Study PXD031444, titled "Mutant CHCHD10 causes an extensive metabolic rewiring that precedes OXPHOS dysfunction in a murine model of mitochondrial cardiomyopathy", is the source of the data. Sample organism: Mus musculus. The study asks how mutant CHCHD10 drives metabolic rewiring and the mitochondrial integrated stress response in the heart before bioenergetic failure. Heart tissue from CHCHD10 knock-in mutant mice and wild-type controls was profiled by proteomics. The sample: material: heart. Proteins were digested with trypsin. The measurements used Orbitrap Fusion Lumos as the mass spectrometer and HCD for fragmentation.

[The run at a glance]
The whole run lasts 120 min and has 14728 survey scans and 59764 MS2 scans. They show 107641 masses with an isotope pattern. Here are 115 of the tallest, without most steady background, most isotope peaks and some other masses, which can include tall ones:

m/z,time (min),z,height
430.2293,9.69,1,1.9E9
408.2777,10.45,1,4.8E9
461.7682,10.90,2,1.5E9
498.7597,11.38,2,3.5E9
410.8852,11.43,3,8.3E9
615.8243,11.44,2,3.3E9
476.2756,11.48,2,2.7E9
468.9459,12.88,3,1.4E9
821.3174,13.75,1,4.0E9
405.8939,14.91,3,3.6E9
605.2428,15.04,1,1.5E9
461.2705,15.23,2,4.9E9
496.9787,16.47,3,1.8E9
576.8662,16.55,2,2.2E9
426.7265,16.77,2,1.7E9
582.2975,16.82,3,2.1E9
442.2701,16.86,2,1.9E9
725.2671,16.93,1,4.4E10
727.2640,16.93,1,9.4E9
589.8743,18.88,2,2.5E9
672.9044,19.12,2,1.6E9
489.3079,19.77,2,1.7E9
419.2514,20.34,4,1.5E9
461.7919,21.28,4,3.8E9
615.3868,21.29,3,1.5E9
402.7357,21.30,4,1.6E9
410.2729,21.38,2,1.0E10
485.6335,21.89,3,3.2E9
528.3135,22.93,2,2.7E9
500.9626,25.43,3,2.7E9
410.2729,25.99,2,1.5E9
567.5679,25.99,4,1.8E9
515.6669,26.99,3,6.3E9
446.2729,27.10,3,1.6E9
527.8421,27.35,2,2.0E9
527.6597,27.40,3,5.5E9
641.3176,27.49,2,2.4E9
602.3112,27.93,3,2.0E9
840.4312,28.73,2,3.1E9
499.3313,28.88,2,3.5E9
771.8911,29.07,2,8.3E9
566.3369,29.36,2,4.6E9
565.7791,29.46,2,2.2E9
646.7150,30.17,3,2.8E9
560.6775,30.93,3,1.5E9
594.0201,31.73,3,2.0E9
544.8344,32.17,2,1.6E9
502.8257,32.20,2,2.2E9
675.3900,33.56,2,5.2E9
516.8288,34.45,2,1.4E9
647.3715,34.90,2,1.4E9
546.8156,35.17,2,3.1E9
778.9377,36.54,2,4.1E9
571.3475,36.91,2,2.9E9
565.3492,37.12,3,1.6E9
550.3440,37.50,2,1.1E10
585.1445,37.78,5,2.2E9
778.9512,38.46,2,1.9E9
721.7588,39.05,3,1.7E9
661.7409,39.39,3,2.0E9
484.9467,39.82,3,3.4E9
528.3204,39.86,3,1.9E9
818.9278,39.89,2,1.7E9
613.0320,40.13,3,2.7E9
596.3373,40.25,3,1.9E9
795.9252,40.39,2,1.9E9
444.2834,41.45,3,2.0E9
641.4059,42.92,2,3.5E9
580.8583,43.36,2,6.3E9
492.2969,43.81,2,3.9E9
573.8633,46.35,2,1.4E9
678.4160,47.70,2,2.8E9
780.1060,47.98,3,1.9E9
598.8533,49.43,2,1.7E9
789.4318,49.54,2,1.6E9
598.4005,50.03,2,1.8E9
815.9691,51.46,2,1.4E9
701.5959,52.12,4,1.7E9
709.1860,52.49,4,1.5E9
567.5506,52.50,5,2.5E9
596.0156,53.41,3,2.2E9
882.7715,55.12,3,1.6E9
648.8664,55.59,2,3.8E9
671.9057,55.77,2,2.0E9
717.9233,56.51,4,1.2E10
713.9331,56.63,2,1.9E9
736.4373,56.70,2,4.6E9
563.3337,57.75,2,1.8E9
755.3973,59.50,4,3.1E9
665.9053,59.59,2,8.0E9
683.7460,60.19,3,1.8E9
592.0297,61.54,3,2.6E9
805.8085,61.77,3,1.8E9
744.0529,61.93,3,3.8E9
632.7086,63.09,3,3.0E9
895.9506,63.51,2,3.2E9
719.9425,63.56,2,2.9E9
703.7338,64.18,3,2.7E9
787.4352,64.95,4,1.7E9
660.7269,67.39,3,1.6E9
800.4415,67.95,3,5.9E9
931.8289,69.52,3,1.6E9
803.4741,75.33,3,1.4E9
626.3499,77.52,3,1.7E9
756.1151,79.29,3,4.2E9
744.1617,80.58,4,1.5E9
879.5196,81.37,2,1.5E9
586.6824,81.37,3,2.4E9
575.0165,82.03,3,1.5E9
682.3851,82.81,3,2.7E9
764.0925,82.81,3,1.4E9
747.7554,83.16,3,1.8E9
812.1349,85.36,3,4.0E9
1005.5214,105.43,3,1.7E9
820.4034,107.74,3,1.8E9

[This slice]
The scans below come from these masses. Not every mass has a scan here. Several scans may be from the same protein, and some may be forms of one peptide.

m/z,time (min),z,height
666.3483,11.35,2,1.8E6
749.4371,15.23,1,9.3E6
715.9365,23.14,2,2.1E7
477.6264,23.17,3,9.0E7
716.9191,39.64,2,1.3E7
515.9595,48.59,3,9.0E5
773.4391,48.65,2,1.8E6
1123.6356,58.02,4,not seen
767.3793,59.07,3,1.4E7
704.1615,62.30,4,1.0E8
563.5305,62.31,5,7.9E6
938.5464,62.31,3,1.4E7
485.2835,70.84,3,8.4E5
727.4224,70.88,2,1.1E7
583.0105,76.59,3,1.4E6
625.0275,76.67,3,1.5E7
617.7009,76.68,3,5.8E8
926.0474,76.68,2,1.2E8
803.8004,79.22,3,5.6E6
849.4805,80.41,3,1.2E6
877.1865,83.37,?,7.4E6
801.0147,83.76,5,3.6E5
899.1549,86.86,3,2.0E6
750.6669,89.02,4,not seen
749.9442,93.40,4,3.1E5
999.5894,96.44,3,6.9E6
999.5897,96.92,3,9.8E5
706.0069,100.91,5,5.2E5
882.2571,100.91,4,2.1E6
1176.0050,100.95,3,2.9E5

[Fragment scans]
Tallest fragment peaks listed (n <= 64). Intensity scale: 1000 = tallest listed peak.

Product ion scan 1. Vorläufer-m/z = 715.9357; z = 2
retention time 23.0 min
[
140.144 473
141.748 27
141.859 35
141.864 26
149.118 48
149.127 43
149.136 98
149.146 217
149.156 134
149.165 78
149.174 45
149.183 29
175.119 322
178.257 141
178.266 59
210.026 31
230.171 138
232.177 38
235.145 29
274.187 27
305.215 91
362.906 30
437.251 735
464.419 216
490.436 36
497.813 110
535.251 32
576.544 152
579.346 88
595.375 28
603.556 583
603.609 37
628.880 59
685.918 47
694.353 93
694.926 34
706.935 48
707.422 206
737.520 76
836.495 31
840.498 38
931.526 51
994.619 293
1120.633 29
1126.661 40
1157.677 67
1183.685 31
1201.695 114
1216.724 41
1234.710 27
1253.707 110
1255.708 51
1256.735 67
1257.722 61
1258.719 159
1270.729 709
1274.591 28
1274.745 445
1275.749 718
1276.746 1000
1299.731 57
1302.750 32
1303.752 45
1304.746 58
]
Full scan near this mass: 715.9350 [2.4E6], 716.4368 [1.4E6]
Ranked matches:
1) [TMTpro]-K[TMTpro]AADYVR (confidence 90%)
Source protein: Mitochondrial pyruvate carrier 1 (Mpc1, P63030)
Peaks accounted for:
mz,ion
175.119,y1
274.187,y2
305.215,intact tag
437.251,y3
497.813,b4++
535.251,y4-NH3
579.346,b5++
628.880,b6++
694.353,y6
706.935,precursor-H2O++
707.422,precursor-NH3++
737.520,b1
994.619,b4
1157.677,b5

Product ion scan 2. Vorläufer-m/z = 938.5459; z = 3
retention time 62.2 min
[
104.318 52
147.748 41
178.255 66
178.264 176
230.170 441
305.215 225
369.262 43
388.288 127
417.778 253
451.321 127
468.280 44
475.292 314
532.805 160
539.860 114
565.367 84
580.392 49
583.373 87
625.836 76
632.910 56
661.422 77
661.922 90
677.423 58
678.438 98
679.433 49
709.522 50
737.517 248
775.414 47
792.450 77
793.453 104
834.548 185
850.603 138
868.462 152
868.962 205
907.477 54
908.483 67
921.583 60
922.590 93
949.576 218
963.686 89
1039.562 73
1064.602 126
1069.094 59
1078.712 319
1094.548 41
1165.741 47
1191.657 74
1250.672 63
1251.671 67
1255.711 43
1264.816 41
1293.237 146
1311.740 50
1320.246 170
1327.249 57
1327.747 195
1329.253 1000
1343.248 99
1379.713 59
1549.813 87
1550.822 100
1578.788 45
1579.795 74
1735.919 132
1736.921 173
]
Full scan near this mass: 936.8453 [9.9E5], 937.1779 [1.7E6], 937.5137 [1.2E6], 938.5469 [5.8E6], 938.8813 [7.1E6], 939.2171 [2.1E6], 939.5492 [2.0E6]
Ranked matches:
1) [TMTpro]-K[TMTpro]ILDSVGIEADDDRLNK[TMTpro] (confidence 99%)
Source protein: Large ribosomal subunit protein P2 (Rplp2, P99027)
Peaks accounted for:
mz,ion
305.215,intact tag
369.262,b1++
417.778,y4++
451.321,y1
475.292,y5++
532.805,y6++
539.860,b4++
565.367,y2
583.373,b5++
625.836,y8++
632.910,b6++
661.422,b7++
661.922,b7++ 13C
709.522,a1
737.517,b1
775.414,y11++
834.548,y4
850.603,b2
868.462,y13++
868.962,y13++ 13C
949.576,y5
963.686,b3
1064.602,y6
1078.712,b4
1165.741,b5
1250.672,y8
1251.671,y8 13C
1264.816,b6
1379.713,y9
1549.813,y11
1550.822,y11 13C
1735.919,y13
1736.921,y13 13C

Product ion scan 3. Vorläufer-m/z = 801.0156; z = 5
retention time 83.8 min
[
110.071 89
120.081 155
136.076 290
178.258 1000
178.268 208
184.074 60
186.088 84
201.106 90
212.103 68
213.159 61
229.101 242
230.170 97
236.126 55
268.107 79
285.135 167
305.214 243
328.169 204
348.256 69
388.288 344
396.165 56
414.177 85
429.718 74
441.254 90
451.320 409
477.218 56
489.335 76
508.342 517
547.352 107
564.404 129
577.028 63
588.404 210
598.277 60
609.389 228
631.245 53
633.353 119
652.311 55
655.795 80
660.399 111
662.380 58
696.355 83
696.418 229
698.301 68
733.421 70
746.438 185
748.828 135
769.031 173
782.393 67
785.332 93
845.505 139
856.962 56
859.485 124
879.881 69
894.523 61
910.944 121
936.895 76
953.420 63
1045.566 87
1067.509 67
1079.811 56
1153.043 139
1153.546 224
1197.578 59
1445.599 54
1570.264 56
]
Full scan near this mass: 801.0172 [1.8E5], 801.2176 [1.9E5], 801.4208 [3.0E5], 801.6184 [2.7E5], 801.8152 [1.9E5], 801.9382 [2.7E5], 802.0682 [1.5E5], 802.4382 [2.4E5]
Ranked matches:
1) FHEFHSPALEDADFDNK[TMTpro]PMVLLVGQYSTGK[TMTpro] (confidence 99%)
Source protein: EH domain-containing protein 1 (Ehd1, Q9WVK4) (or a close relative)
Peaks accounted for:
mz,ion
110.071,immonium H
120.081,immonium F
136.076,immonium Y
285.135,b2
305.214,intact tag
328.169,int(PMV)
396.165,b3-H2O
414.177,b3
441.254,int(PMVL)
451.320,y1
477.218,b8++
508.342,y2
598.277,b10++
609.389,y3
655.795,b11++
662.380,int(DNK[TMTpro])
696.418,y4
698.301,b5
748.828,b13++
769.031,b17+++
785.332,b6
859.485,y5
879.881,b15++
936.895,b16++
953.420,b8
1153.043,b17++
1153.546,b17++ 13C

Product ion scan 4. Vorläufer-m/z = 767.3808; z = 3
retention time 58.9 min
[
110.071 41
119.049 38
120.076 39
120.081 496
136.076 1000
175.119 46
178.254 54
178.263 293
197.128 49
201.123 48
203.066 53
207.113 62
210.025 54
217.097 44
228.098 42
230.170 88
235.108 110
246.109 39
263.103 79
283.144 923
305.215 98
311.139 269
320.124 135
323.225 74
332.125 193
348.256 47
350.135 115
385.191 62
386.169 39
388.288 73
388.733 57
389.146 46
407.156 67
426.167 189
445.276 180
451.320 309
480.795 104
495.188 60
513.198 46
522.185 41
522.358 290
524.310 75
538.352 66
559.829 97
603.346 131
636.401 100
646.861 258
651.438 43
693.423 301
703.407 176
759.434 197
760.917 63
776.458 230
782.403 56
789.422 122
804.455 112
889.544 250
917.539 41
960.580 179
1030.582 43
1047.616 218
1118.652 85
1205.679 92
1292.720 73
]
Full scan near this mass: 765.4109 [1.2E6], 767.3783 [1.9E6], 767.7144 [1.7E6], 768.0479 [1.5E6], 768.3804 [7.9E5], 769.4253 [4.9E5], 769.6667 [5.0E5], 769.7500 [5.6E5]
Ranked matches: no reliable match

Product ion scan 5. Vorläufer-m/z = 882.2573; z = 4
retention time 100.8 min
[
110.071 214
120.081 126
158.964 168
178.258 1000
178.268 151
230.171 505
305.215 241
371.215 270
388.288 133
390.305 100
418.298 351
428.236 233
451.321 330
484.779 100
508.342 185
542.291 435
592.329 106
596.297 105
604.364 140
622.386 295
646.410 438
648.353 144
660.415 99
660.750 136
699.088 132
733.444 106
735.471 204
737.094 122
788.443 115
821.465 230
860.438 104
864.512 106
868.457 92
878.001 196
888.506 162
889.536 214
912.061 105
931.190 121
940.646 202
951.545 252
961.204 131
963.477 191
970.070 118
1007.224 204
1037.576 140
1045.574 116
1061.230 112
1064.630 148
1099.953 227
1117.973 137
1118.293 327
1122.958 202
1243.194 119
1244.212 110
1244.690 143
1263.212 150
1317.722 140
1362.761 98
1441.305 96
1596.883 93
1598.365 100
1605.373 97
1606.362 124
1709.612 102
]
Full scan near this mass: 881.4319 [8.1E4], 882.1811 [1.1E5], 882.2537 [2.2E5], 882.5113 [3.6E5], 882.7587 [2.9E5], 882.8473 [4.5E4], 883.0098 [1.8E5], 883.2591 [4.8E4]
Ranked matches:
1) [TMTpro]-ILDSVGIEADDDRLNK[TMTpro]VISELNGK[TMTpro] (confidence 99%)
Source protein: Large ribosomal subunit protein P2 (Rplp2, P99027)
Peaks accounted for:
mz,ion
305.215,intact tag
390.305,a1
418.298,b1
451.321,y1
508.342,y2
622.386,y3
646.410,b3
660.415,y12+++
660.750,y12+++ 13C
733.444,b4
735.471,y4
737.094,y14+++
788.443,b16+++
821.465,b17+++
864.512,y5
878.001,precursor-NH3++++
889.536,b6
912.061,y11++
931.190,b20+++
951.545,y6
1064.630,y7
1317.722,b10

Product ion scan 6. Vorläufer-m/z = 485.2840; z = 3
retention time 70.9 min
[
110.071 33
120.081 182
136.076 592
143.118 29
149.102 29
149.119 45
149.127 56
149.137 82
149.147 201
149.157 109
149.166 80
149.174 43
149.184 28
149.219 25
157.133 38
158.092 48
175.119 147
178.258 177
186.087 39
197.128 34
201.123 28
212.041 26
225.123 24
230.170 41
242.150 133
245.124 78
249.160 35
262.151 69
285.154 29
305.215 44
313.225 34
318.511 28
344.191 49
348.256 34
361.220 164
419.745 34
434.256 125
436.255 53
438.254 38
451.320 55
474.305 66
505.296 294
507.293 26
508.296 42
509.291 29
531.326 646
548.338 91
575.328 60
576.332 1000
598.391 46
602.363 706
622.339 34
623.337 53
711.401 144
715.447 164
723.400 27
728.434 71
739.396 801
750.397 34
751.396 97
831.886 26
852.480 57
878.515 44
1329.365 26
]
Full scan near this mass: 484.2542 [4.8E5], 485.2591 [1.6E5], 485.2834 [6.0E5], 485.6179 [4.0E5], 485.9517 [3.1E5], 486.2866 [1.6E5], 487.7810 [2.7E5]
Ranked matches:
1) [TMTpro]-EAAYLAGLVSR (confidence 99%)
Source protein: Heat shock 70 kDa protein 12B (Hspa12b, Q9CZJ2)
Peaks accounted for:
mz,ion
136.076,immonium Y
158.092,y1-NH3
175.119,y1
242.150,int(LAG)
245.124,y2-NH3
262.151,y2
305.215,intact tag
344.191,y3-NH3
361.220,y3
434.256,b1
474.305,y4
505.296,b2
531.326,y5
548.338,a3
576.332,b3
602.363,y6
711.401,a4
715.447,y7
739.396,b4
852.480,b5
878.515,y8

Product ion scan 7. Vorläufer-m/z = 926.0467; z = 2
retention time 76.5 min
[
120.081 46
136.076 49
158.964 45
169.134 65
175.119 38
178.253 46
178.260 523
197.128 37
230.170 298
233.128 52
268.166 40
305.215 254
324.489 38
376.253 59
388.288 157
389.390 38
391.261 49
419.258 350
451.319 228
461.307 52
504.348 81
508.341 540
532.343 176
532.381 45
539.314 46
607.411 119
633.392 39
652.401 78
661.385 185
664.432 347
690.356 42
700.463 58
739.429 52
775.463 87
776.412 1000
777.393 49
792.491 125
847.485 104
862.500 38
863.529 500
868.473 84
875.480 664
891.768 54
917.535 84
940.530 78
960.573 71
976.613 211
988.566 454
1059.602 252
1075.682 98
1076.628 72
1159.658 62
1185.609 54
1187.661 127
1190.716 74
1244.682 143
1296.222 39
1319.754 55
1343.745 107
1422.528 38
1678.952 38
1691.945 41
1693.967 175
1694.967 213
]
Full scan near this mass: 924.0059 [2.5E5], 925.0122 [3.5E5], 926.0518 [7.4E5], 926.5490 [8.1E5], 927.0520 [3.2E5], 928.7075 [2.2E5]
Ranked matches:
1) [TMTpro]-NIEDVIAQGVGK[TMTpro] (confidence 99%)
Source protein: Large ribosomal subunit protein P2 (Rplp2, P99027)
Peaks accounted for:
mz,ion
305.215,intact tag
391.261,a1
419.258,b1
451.319,y1
504.348,a2
508.341,y2
532.343,b2
607.411,y3
633.392,a3
661.385,b3
664.432,y4
775.463,y5-NH3
776.412,b4
792.491,y5
847.485,a5
863.529,y6
875.480,b5
917.535,precursor-NH3++
960.573,a6
976.613,y7
988.566,b6
1059.602,b7
1075.682,y8
1159.658,a8
1187.661,b8
1190.716,y9
1244.682,b9
1319.754,y10
1343.745,b10

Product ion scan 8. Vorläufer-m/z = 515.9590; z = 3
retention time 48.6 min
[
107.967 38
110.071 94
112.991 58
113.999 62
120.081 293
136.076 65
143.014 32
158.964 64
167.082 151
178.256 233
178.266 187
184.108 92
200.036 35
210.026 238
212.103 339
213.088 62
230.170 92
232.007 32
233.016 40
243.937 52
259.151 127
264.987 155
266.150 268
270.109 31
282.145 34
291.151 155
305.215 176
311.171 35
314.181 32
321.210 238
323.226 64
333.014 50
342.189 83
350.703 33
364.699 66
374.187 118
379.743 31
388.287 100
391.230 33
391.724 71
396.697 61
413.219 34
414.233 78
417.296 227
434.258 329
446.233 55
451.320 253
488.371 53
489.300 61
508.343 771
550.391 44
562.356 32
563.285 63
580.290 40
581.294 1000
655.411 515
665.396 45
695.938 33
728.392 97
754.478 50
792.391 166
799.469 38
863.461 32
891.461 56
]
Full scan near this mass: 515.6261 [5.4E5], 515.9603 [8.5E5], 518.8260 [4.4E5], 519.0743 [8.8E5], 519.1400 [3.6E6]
Ranked matches:
1) [TMTpro]-EM[Oxidation]PNVFGK[TMTpro] (confidence 99%)
Source protein: EH domain-containing protein 1 (Ehd1, Q9WVK4)
Peaks accounted for:
mz,ion
120.081,immonium F
184.108,int(PN-CO)
212.103,int(PN)
305.215,intact tag
311.171,int(PNV)
434.258,b1
451.320,y1
508.343,y2
563.285,b2-H2O
581.294,b2
655.411,y3
728.392,b4-CH4SO
754.478,y4
792.391,b4
863.461,a5
891.461,b5

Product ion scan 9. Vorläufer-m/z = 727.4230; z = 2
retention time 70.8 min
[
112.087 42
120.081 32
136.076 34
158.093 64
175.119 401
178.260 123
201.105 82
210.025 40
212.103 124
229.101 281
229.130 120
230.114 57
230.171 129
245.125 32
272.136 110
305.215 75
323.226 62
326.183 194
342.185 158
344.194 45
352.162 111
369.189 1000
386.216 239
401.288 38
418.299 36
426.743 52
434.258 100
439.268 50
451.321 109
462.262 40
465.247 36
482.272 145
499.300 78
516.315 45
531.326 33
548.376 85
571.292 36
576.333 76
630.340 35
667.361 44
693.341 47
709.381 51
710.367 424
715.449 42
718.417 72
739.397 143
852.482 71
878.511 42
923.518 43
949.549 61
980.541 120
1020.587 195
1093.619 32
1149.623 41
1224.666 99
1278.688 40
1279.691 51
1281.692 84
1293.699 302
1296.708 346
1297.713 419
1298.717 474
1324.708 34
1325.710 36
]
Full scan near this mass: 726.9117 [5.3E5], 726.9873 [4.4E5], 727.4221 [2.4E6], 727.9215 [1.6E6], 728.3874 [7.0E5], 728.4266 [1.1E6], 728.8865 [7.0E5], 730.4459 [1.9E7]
The same neutral mass as scan 6, in a different charge state and at about the same time. Shared peaks include scan 6's b1, b3, b4, b5, y1, y5, y7 and y8.
Ranked matches:
1) [TMTpro]-EAAYLAGLVSR (confidence 99%)
Source protein: Heat shock 70 kDa protein 12B (Hspa12b, Q9CZJ2)
Peaks accounted for:
mz,ion
112.087,immonium R-NH3
136.076,immonium Y
158.093,y1-NH3
175.119,y1
245.125,y2-NH3
305.215,intact tag
344.194,y3-NH3
434.258,b1
531.326,y5
576.333,b3
715.449,y7
718.417,precursor-H2O++
739.397,b4
852.482,b5
878.511,y8
923.518,b6
949.549,y9
980.541,b7
1020.587,y10
1093.619,b8

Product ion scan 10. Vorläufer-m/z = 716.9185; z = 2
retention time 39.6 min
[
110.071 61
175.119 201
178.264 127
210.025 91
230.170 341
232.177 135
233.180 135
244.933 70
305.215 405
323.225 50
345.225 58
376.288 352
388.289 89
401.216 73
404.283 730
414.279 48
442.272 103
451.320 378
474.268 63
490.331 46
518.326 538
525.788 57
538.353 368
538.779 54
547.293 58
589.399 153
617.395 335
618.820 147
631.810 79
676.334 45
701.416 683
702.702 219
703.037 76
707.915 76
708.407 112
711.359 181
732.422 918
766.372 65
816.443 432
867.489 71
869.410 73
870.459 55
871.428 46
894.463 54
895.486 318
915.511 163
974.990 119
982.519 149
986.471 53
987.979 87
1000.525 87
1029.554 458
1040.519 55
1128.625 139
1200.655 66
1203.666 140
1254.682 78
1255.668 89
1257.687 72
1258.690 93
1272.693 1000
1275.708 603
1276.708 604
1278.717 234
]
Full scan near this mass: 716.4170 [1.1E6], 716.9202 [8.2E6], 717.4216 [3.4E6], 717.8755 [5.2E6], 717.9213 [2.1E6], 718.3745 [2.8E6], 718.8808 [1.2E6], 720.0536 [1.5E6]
Ranked matches:
1) [TMTpro]-VSGPSYSK[TMTpro] (confidence 40%)
Source protein: Vomeronasal type-1 receptor (Vmn1r80, L7N1Z3), if the peptide is right
Peaks accounted for:
mz,ion
305.215,intact tag
376.288,a1
404.283,b1
451.320,y1
538.353,y2
701.416,y3
707.915,precursor-H2O++
708.407,precursor-NH3++
732.422,b5
867.489,y5-H2O
895.486,b6
982.519,b7
1029.554,y7

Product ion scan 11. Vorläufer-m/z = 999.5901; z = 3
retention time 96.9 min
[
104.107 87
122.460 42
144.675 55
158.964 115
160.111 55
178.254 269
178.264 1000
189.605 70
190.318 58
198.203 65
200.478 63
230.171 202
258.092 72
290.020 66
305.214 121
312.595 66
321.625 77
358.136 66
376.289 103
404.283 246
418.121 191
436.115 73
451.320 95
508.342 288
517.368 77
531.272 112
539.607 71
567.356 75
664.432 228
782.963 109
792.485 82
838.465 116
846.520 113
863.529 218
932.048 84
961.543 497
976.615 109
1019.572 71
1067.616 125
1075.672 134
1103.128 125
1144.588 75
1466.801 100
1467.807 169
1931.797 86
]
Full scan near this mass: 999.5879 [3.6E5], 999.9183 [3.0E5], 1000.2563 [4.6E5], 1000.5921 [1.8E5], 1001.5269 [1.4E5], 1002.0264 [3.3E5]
Ranked matches:
1) [TMTpro]-VISELNGK[TMTpro]N[Deamidated]IEDVIAQGVGK[TMTpro] (confidence 45%)
2) [TMTpro]-VISELN[Deamidated]GK[TMTpro]NIEDVIAQGVGK[TMTpro] (confidence 45%)
Too few site-determining ions to place the modification firmly.
Source protein: Large ribosomal subunit protein P2 (Rplp2, P99027)
Peaks accounted for, taking the likeliest candidate:
mz,ion
305.214,intact tag
376.289,a1
404.283,b1
451.320,y1
508.342,y2
517.368,b2
664.432,y4
782.963,b9++
792.485,y5
846.520,b5
863.529,y6
961.543,b12++
976.615,y7
1067.616,b14++
1075.672,y8
1103.128,b15++

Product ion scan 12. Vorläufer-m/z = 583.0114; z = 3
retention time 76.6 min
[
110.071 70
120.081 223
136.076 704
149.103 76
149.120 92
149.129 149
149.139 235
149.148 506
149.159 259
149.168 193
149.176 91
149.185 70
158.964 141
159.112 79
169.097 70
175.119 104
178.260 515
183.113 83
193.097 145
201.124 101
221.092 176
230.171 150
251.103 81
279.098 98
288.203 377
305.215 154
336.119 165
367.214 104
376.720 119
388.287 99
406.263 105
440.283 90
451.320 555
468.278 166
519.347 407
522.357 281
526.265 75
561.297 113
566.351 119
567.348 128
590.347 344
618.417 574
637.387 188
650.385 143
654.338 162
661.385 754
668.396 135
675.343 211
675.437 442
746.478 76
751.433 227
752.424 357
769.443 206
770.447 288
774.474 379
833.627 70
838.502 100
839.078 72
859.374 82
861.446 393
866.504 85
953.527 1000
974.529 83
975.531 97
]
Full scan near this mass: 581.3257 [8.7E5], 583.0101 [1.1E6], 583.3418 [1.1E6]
Ranked matches:
1) [TMTpro]-YVTTILDDAK[TMTpro] (confidence 98%)
Source protein: Transcription initiation factor TFIID subunit 9B (Taf9b, Q6NZA9) (or a close relative)
Peaks accounted for:
mz,ion
136.076,immonium Y
305.215,intact tag
440.283,a1
451.320,y1
468.278,b1
522.357,y2
567.348,b2
637.387,y3
650.385,b3-H2O
668.396,b3
751.433,b4-H2O
769.443,b4
Another precursor seems to contribute: [TMTpro]-LGDAILSVNGTDLR, 3+, precursor 583.34. Ions: y1 175.119, y2 288.203, y5 561.297, b3 590.347, b4 661.385, y6 675.343, b5 774.474, y8 861.446, y9 974.529

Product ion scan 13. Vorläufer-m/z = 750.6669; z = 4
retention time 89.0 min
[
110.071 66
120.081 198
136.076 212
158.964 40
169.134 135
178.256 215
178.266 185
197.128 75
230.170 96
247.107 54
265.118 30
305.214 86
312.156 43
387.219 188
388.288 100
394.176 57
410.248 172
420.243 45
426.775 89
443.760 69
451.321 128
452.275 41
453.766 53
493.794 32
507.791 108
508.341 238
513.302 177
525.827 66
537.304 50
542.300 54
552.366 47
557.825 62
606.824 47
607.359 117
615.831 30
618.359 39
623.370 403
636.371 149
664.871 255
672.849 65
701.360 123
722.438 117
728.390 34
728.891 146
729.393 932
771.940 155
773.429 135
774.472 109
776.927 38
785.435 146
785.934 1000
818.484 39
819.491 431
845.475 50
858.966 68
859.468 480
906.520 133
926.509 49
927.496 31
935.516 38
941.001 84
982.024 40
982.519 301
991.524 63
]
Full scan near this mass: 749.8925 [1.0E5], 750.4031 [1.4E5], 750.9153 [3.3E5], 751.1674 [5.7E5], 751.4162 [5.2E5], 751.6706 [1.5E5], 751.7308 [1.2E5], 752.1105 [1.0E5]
Ranked matches:
1) [TMTpro]-DK[TMTpro]PTYDEIFYTLSPVNGK[TMTpro] (confidence 90%)
Source protein: EH domain-containing protein 1 (Ehd1, Q9WVK4)
Peaks accounted for:
mz,ion
120.081,immonium F
136.076,immonium Y
169.134,int(PV-CO)
197.128,int(PV)
247.107,int(TY-H2O)
265.118,int(TY)
305.214,intact tag
420.243,b1
426.775,b2++
451.321,y1
508.341,y2
525.827,b4++
607.359,b5++
664.871,b6++
729.393,b7++
771.940,y11++
776.927,b8-H2O++
785.934,b8++
859.468,b9++
941.001,b10++
982.519,b11-H2O++
991.524,b11++

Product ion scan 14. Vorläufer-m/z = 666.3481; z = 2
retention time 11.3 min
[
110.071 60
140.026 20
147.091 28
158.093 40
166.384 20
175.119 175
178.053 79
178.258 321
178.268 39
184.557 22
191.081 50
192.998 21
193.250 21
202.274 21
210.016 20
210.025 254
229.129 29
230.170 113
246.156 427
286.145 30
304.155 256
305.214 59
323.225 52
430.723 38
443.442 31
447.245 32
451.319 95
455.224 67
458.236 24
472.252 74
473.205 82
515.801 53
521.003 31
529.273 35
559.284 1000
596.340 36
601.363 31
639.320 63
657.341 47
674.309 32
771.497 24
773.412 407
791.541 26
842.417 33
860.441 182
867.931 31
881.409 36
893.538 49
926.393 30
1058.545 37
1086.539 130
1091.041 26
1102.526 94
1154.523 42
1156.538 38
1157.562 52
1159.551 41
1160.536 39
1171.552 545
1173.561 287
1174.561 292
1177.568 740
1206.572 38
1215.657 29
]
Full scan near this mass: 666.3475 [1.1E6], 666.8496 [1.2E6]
Ranked matches: no reliable match

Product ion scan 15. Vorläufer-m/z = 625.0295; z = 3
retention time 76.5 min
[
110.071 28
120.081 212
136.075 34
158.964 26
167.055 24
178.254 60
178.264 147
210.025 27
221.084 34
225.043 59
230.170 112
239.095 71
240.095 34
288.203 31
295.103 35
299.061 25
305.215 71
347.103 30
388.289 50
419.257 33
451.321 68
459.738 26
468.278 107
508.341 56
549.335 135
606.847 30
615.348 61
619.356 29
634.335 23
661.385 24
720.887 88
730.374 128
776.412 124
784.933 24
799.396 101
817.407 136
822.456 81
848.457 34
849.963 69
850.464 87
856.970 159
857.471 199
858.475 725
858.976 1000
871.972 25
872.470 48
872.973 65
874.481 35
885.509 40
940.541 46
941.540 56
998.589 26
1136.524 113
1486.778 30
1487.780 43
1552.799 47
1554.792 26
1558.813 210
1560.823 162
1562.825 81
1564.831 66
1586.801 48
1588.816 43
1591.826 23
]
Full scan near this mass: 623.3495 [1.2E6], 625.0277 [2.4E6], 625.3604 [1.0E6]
Ranked matches: unidentified

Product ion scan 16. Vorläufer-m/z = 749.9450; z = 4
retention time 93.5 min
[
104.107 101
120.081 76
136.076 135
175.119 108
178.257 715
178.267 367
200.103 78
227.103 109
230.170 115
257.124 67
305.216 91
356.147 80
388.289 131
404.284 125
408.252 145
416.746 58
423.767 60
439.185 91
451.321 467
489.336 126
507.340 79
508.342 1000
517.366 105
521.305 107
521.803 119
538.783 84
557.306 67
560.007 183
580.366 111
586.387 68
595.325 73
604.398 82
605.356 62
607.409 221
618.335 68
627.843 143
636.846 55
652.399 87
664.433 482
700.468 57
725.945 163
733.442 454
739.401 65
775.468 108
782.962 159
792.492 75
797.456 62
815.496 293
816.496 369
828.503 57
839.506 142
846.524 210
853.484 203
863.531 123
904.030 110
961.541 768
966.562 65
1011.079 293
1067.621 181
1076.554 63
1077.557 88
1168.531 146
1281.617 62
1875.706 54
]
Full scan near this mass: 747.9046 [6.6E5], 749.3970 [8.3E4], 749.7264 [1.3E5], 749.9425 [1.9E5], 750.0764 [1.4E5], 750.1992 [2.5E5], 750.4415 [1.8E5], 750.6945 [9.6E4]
Against scan 7, this peptide measures about 1145.67 Da heavier. The peaks in common include scan 7's y1, y2, y3, y4, y5 and y6.
Ranked matches:
1) [TMTpro]-VISELN[Deamidated]GK[TMTpro]NIEDVIAQGVGK[TMTpro] (confidence 75%)
2) [TMTpro]-VISELNGK[TMTpro]N[Deamidated]IEDVIAQGVGK[TMTpro] (confidence 10%)
Too few site-determining ions to place the modification firmly.
Source protein: Large ribosomal subunit protein P2 (Rplp2, P99027), if the peptide is right
Peaks accounted for, taking the likeliest candidate:
mz,ion
200.103,int(AQ)
257.124,int(AQG)
305.216,intact tag
404.284,b1
451.321,y1
508.342,y2
517.366,b2
586.387,b3-H2O
604.398,b3
605.356,int(N[Deamidated]GK[TMTpro])
607.409,y3
664.433,y4
725.945,b8++
733.442,b4
775.468,y5-NH3
782.962,b9++
792.492,y5
828.503,b5-H2O
839.506,b10++
846.524,b5
863.531,y6
904.030,b11++
961.541,b6
1011.079,b13++
1067.621,b14++

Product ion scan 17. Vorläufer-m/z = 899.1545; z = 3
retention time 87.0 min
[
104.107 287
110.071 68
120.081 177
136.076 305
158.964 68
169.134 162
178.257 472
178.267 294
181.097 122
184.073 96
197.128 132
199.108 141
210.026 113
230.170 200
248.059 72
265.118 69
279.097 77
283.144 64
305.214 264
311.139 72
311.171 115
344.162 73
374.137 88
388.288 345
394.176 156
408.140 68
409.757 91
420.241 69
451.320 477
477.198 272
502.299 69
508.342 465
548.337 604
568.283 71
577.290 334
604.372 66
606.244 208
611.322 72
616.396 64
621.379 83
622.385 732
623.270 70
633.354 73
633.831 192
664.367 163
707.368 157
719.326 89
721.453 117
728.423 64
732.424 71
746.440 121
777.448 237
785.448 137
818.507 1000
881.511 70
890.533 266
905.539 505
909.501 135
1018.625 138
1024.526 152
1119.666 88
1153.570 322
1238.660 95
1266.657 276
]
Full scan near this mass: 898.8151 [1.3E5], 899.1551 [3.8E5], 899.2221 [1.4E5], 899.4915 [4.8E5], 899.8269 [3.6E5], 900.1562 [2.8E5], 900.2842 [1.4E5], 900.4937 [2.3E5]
Relative to scan 13, the neutral mass is about 304.20 Da lighter. Recurring here: scan 13's y1 and y2. Moved by the same mass, divided by the ion's charge: that scan's b7++ to 577.290, b8++ to 633.831, b9++ to 707.368.
Ranked matches:
1) DK[TMTpro]PTYDEIFYTLSPVNGK[TMTpro] (confidence 98%)
Source protein: EH domain-containing protein 1 (Ehd1, Q9WVK4)
Peaks accounted for:
mz,ion
120.081,immonium F
136.076,immonium Y
169.134,int(PV-CO)
181.097,int(PT-H2O)
197.128,int(PV)
199.108,int(PT)
265.118,int(TY)
279.097,int(YD)
283.144,int(FY-CO)
305.214,intact tag
311.139,int(FY)
311.171,int(PVN)
408.140,int(YDE)
409.757,y5++
451.320,y1
477.198,int(PTYD)
508.342,y2
548.337,b2
568.283,b7-H2O++
577.290,b7++
604.372,y3-H2O
606.244,int(PTYDE)
622.385,y3
633.354,y9-NH3++
633.831,b8++
707.368,b9++
719.326,int(PTYDEI)
721.453,y4
728.423,b4-H2O
746.440,b4
818.507,y5
881.511,a5
905.539,y6
909.501,b5
1018.625,y7
1024.526,b6
1119.666,y8
1153.570,b7
1238.660,a8
1266.657,b8

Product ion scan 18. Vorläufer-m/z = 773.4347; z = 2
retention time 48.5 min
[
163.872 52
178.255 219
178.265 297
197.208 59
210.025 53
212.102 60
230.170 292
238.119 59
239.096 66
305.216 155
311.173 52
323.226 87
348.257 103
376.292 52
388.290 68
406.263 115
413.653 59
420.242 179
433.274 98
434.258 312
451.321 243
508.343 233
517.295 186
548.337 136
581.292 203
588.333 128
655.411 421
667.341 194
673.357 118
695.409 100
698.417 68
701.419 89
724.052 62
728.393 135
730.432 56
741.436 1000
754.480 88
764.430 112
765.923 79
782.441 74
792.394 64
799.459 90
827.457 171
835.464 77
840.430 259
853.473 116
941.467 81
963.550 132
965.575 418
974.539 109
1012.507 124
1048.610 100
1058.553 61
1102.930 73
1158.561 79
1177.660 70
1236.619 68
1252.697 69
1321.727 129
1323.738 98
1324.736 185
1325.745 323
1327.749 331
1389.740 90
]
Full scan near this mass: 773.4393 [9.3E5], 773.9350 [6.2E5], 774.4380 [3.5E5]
Same neutral mass as scan 8, at another charge and at about the same time. The peaks in common include that scan's b1, b2, b4, y1, y2, y3 and y4.
Ranked matches:
1) [TMTpro]-EM[Oxidation]PNVFGK[TMTpro] (confidence 99%)
Source protein: EH domain-containing protein 1 (Ehd1, Q9WVK4)
Peaks accounted for:
mz,ion
305.216,intact tag
311.173,int(PNV)
406.263,a1
434.258,b1
451.321,y1
508.343,y2
517.295,b2-CH4SO
581.292,b2
655.411,y3
728.393,b4-CH4SO
741.436,precursor-CH4SO++
754.480,y4
764.430,precursor-H2O++
792.394,b4
827.457,b5-CH4SO
965.575,y6
1048.610,y7-CH4SO

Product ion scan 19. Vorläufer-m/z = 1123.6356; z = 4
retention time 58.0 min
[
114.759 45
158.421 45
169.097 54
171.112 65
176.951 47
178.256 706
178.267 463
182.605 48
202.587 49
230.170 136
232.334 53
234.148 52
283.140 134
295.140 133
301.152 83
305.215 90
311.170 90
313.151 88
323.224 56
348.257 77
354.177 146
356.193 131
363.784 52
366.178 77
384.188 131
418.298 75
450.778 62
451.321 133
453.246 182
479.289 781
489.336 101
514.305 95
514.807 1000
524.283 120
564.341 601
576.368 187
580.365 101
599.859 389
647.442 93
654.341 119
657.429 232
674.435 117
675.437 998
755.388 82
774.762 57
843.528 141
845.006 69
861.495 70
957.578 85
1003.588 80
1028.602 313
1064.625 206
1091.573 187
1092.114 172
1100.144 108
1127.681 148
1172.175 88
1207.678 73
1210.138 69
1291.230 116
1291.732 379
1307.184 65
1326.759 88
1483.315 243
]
Ranked matches:
1) [TMTpro]-LASVPAGGAVAVSAAPGSAAPAAGSAPAAAEEK[TMTpro]K[TMTpro]DEK[TMTpro] (confidence 99%)
Source protein: Large ribosomal subunit protein P2 (Rplp2, P99027)
Peaks accounted for:
mz,ion
283.140,int(PAGG)
305.215,intact tag
311.170,int(AAPA)
313.151,int(APGS)
354.177,int(PAGGA)
384.188,int(PGSAA)
418.298,b1
451.321,y1
453.246,int(PAGGAV)
489.336,b2
564.341,y4++
576.368,b3
580.365,y2
647.442,a4
657.429,b4-H2O
675.437,b4
843.528,b6
845.006,y6++
861.495,y17+++
957.578,b8
1028.602,b9
1064.625,y11++
1100.144,y12++
1127.681,b10
1172.175,y14++
1207.678,y15++
1291.732,y17++
1483.315,y22++

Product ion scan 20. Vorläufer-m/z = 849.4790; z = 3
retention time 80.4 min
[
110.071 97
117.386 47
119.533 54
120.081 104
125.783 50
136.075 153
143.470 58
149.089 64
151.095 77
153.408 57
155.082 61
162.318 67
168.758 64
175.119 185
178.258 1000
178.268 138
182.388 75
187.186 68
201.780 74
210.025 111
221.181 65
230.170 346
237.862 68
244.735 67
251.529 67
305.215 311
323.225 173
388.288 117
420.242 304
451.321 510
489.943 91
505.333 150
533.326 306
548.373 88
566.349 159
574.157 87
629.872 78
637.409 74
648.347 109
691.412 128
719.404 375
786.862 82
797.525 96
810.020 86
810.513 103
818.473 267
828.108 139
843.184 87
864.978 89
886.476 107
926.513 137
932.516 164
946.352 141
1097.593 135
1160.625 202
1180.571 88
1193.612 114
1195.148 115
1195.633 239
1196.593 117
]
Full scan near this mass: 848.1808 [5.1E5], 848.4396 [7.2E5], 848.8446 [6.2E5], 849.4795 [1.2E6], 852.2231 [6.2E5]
Ranked matches:
1) [TMTpro]-DLWVNIDQMEK[TMTpro]DK[TMTpro] (confidence 99%)
Source protein: Plexin domain-containing protein 2 (Plxdc2, Q9DC11)
Peaks accounted for:
mz,ion
305.215,intact tag
420.242,b1
451.321,y1
505.333,a2
533.326,b2
566.349,y2
629.872,y5++
691.412,a3
719.404,b3
818.473,b4
864.978,y9++
932.516,b5
1160.625,b7

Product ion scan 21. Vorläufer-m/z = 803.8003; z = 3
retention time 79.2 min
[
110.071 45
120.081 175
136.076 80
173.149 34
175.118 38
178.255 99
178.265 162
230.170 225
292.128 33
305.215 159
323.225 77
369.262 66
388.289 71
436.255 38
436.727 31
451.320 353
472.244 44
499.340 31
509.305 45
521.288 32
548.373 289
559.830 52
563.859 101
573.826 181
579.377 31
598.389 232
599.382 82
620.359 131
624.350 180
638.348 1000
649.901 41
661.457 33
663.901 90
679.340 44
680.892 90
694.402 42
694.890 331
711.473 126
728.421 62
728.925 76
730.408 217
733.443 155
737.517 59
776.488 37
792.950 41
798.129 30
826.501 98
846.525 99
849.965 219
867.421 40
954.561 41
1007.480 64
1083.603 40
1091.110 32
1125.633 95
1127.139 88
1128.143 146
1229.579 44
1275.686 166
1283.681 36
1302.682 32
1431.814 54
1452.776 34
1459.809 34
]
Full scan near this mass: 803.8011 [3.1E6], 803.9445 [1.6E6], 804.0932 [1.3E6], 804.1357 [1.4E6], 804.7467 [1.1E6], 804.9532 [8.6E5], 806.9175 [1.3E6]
Ranked matches:
1) [TMTpro]-K[TMTpro]LFEAEEQDLFK[TMTpro] (confidence 99%)
Source protein: EH domain-containing protein 1 (Ehd1, Q9WVK4)
Peaks accounted for:
mz,ion
120.081,immonium F
305.215,intact tag
369.262,b1++
451.320,y1
499.340,b3++
563.859,b4++
598.389,y2
599.382,b5++
663.901,b6++
711.473,y3
728.421,b7++
728.925,b7++ 13C
737.517,b1
798.129,precursor-NH3+++
826.501,y4
849.965,b9++
954.561,y5
1083.603,y6
1283.681,y8

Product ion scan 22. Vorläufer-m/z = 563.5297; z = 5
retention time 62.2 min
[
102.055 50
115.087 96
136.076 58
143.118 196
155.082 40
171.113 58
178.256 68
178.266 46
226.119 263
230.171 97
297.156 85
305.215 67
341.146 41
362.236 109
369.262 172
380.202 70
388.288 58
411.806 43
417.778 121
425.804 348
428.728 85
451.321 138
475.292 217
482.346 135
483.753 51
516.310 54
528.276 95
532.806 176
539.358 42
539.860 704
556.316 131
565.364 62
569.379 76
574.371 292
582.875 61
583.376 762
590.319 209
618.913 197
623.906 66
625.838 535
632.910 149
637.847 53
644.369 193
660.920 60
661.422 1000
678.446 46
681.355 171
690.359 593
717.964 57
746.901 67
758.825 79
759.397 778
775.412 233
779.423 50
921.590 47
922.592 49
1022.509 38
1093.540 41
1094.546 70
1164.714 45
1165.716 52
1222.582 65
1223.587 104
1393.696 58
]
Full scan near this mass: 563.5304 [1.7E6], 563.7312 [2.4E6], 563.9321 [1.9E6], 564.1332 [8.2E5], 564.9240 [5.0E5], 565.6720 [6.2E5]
The same neutral mass as scan 2, at another charge and at about the same time. Shared peaks include that scan's b7++, y1, y2, y4++, y5++, y6++, y8++ and y11++.
Ranked matches:
1) [TMTpro]-K[TMTpro]ILDSVGIEADDDRLNK[TMTpro] (confidence 99%)
Source protein: Large ribosomal subunit protein P2 (Rplp2, P99027)
Peaks accounted for:
mz,ion
102.055,immonium E
143.118,int(GI-CO)
171.113,int(GI)
305.215,intact tag
369.262,b1++
417.778,y4++
425.804,b2++
451.321,y1
475.292,y5++
482.346,b3++
532.806,y6++
539.860,b4++
565.364,y2
574.371,b5-H2O++
583.376,b5++
590.319,y7++
623.906,b6-H2O++
625.838,y8++
632.910,b6++
661.422,b7++
678.446,y3
681.355,y9-H2O++
690.359,y9++
717.964,b8++
746.901,y10++
775.412,y11++

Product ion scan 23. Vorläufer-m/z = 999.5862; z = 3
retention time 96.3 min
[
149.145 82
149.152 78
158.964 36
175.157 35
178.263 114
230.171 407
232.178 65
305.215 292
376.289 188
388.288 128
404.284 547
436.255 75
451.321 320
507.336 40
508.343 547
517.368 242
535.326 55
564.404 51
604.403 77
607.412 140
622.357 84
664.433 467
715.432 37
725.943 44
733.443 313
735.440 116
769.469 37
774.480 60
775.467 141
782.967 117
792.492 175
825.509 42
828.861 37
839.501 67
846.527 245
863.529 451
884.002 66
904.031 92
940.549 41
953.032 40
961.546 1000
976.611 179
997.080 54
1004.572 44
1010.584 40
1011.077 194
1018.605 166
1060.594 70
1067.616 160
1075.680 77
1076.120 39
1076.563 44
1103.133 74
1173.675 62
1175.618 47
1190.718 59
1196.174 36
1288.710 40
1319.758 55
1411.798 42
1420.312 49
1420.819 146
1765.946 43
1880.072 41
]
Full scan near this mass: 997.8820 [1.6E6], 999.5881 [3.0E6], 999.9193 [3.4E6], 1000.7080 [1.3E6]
Compared with scan 7, this peptide measures about 1145.66 Da heavier. The peaks in common include that scan's y3, y4, y5, y6, y7, y8, y9 and y10.
Ranked matches:
1) [TMTpro]-VISELN[Deamidated]GK[TMTpro]NIEDVIAQGVGK[TMTpro] (confidence 98%)
Source protein: Large ribosomal subunit protein P2 (Rplp2, P99027)
Peaks accounted for:
mz,ion
305.215,intact tag
376.289,a1
404.284,b1
451.321,y1
508.343,y2
517.368,b2
604.403,b3
607.412,y3
664.433,y4
715.432,b4-H2O
725.943,b8++
733.443,b4
775.467,y5-NH3
782.967,b9++
792.492,y5
839.501,b10++
846.527,b5
863.529,y6
904.031,b11++
953.032,b12-NH3++
961.546,b6
976.611,y7
1011.077,b13++
1018.605,y14++
1067.616,b14++
1075.680,y8
1076.120,y15++
1103.133,b15++
1173.675,y9-NH3
1190.718,y9
1319.758,y10

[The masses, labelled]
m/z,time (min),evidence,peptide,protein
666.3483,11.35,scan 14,no label,-
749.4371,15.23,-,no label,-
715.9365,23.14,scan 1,[TMTpro]-K[TMTpro]AADYVR,Mpc1
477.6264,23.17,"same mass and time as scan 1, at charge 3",[TMTpro]-K[TMTpro]AADYVR,Mpc1
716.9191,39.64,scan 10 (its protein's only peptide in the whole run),[TMTpro]-VSGPSYSK[TMTpro] (only a guess),"Vmn1r80, if the peptide is right (rests on one peptide)"
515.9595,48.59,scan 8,[TMTpro]-EM[Oxidation]PNVFGK[TMTpro],Ehd1
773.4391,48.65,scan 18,[TMTpro]-EM[Oxidation]PNVFGK[TMTpro],Ehd1
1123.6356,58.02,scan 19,[TMTpro]-LASVPAGGAVAVSAAPGSAAPAAGSAPAAAEEK[TMTpro]K[TMTpro]DEK[TMTpro],Rplp2
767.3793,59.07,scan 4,no label,-
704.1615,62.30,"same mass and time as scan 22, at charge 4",[TMTpro]-K[TMTpro]ILDSVGIEADDDRLNK[TMTpro],Rplp2
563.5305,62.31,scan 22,[TMTpro]-K[TMTpro]ILDSVGIEADDDRLNK[TMTpro],Rplp2
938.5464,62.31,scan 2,[TMTpro]-K[TMTpro]ILDSVGIEADDDRLNK[TMTpro],Rplp2
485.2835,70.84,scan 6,[TMTpro]-EAAYLAGLVSR,Hspa12b
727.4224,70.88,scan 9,[TMTpro]-EAAYLAGLVSR,Hspa12b
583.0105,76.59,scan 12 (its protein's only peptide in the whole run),[TMTpro]-YVTTILDDAK[TMTpro],Taf9b (or a close relative) (rests on one peptide)
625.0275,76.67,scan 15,no label,-
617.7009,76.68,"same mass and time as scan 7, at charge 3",[TMTpro]-NIEDVIAQGVGK[TMTpro],Rplp2
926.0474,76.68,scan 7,[TMTpro]-NIEDVIAQGVGK[TMTpro],Rplp2
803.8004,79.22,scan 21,[TMTpro]-K[TMTpro]LFEAEEQDLFK[TMTpro],Ehd1
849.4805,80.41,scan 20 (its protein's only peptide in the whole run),[TMTpro]-DLWVNIDQMEK[TMTpro]DK[TMTpro],Plxdc2 (rests on one peptide)
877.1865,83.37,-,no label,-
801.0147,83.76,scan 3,FHEFHSPALEDADFDNK[TMTpro]PMVLLVGQYSTGK[TMTpro],Ehd1 (or a close relative)
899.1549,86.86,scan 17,DK[TMTpro]PTYDEIFYTLSPVNGK[TMTpro],Ehd1
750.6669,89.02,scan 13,[TMTpro]-DK[TMTpro]PTYDEIFYTLSPVNGK[TMTpro],Ehd1
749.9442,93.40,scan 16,[TMTpro]-VISELN[Deamidated]GK[TMTpro]NIEDVIAQGVGK[TMTpro] (uncertain),"Rplp2, if the peptide is right"
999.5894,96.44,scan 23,[TMTpro]-VISELN[Deamidated]GK[TMTpro]NIEDVIAQGVGK[TMTpro],Rplp2
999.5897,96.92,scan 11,[TMTpro]-VISELNGK[TMTpro]N[Deamidated]IEDVIAQGVGK[TMTpro] (site uncertain),Rplp2
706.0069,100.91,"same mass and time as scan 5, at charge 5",[TMTpro]-ILDSVGIEADDDRLNK[TMTpro]VISELNGK[TMTpro],Rplp2
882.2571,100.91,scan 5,[TMTpro]-ILDSVGIEADDDRLNK[TMTpro]VISELNGK[TMTpro],Rplp2
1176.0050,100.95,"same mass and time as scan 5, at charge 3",[TMTpro]-ILDSVGIEADDDRLNK[TMTpro]VISELNGK[TMTpro],Rplp2

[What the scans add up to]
- Scans 2, 5, 7, 11, 19, 22 and 23: 5 peptides of Large ribosomal subunit protein P2 (Rplp2, P99027). These scans cover residues 25-98 of its 115 residues. Scan 16 may belong here too.
- Scans 3, 8, 13, 17, 18 and 21: 4 peptides of EH domain-containing protein 1 (Ehd1, Q9WVK4). These scans cover residues 42-71, 269-280, 317-324 and 444-461 of its 534 residues. 1 of the peptides could also come from a close relative.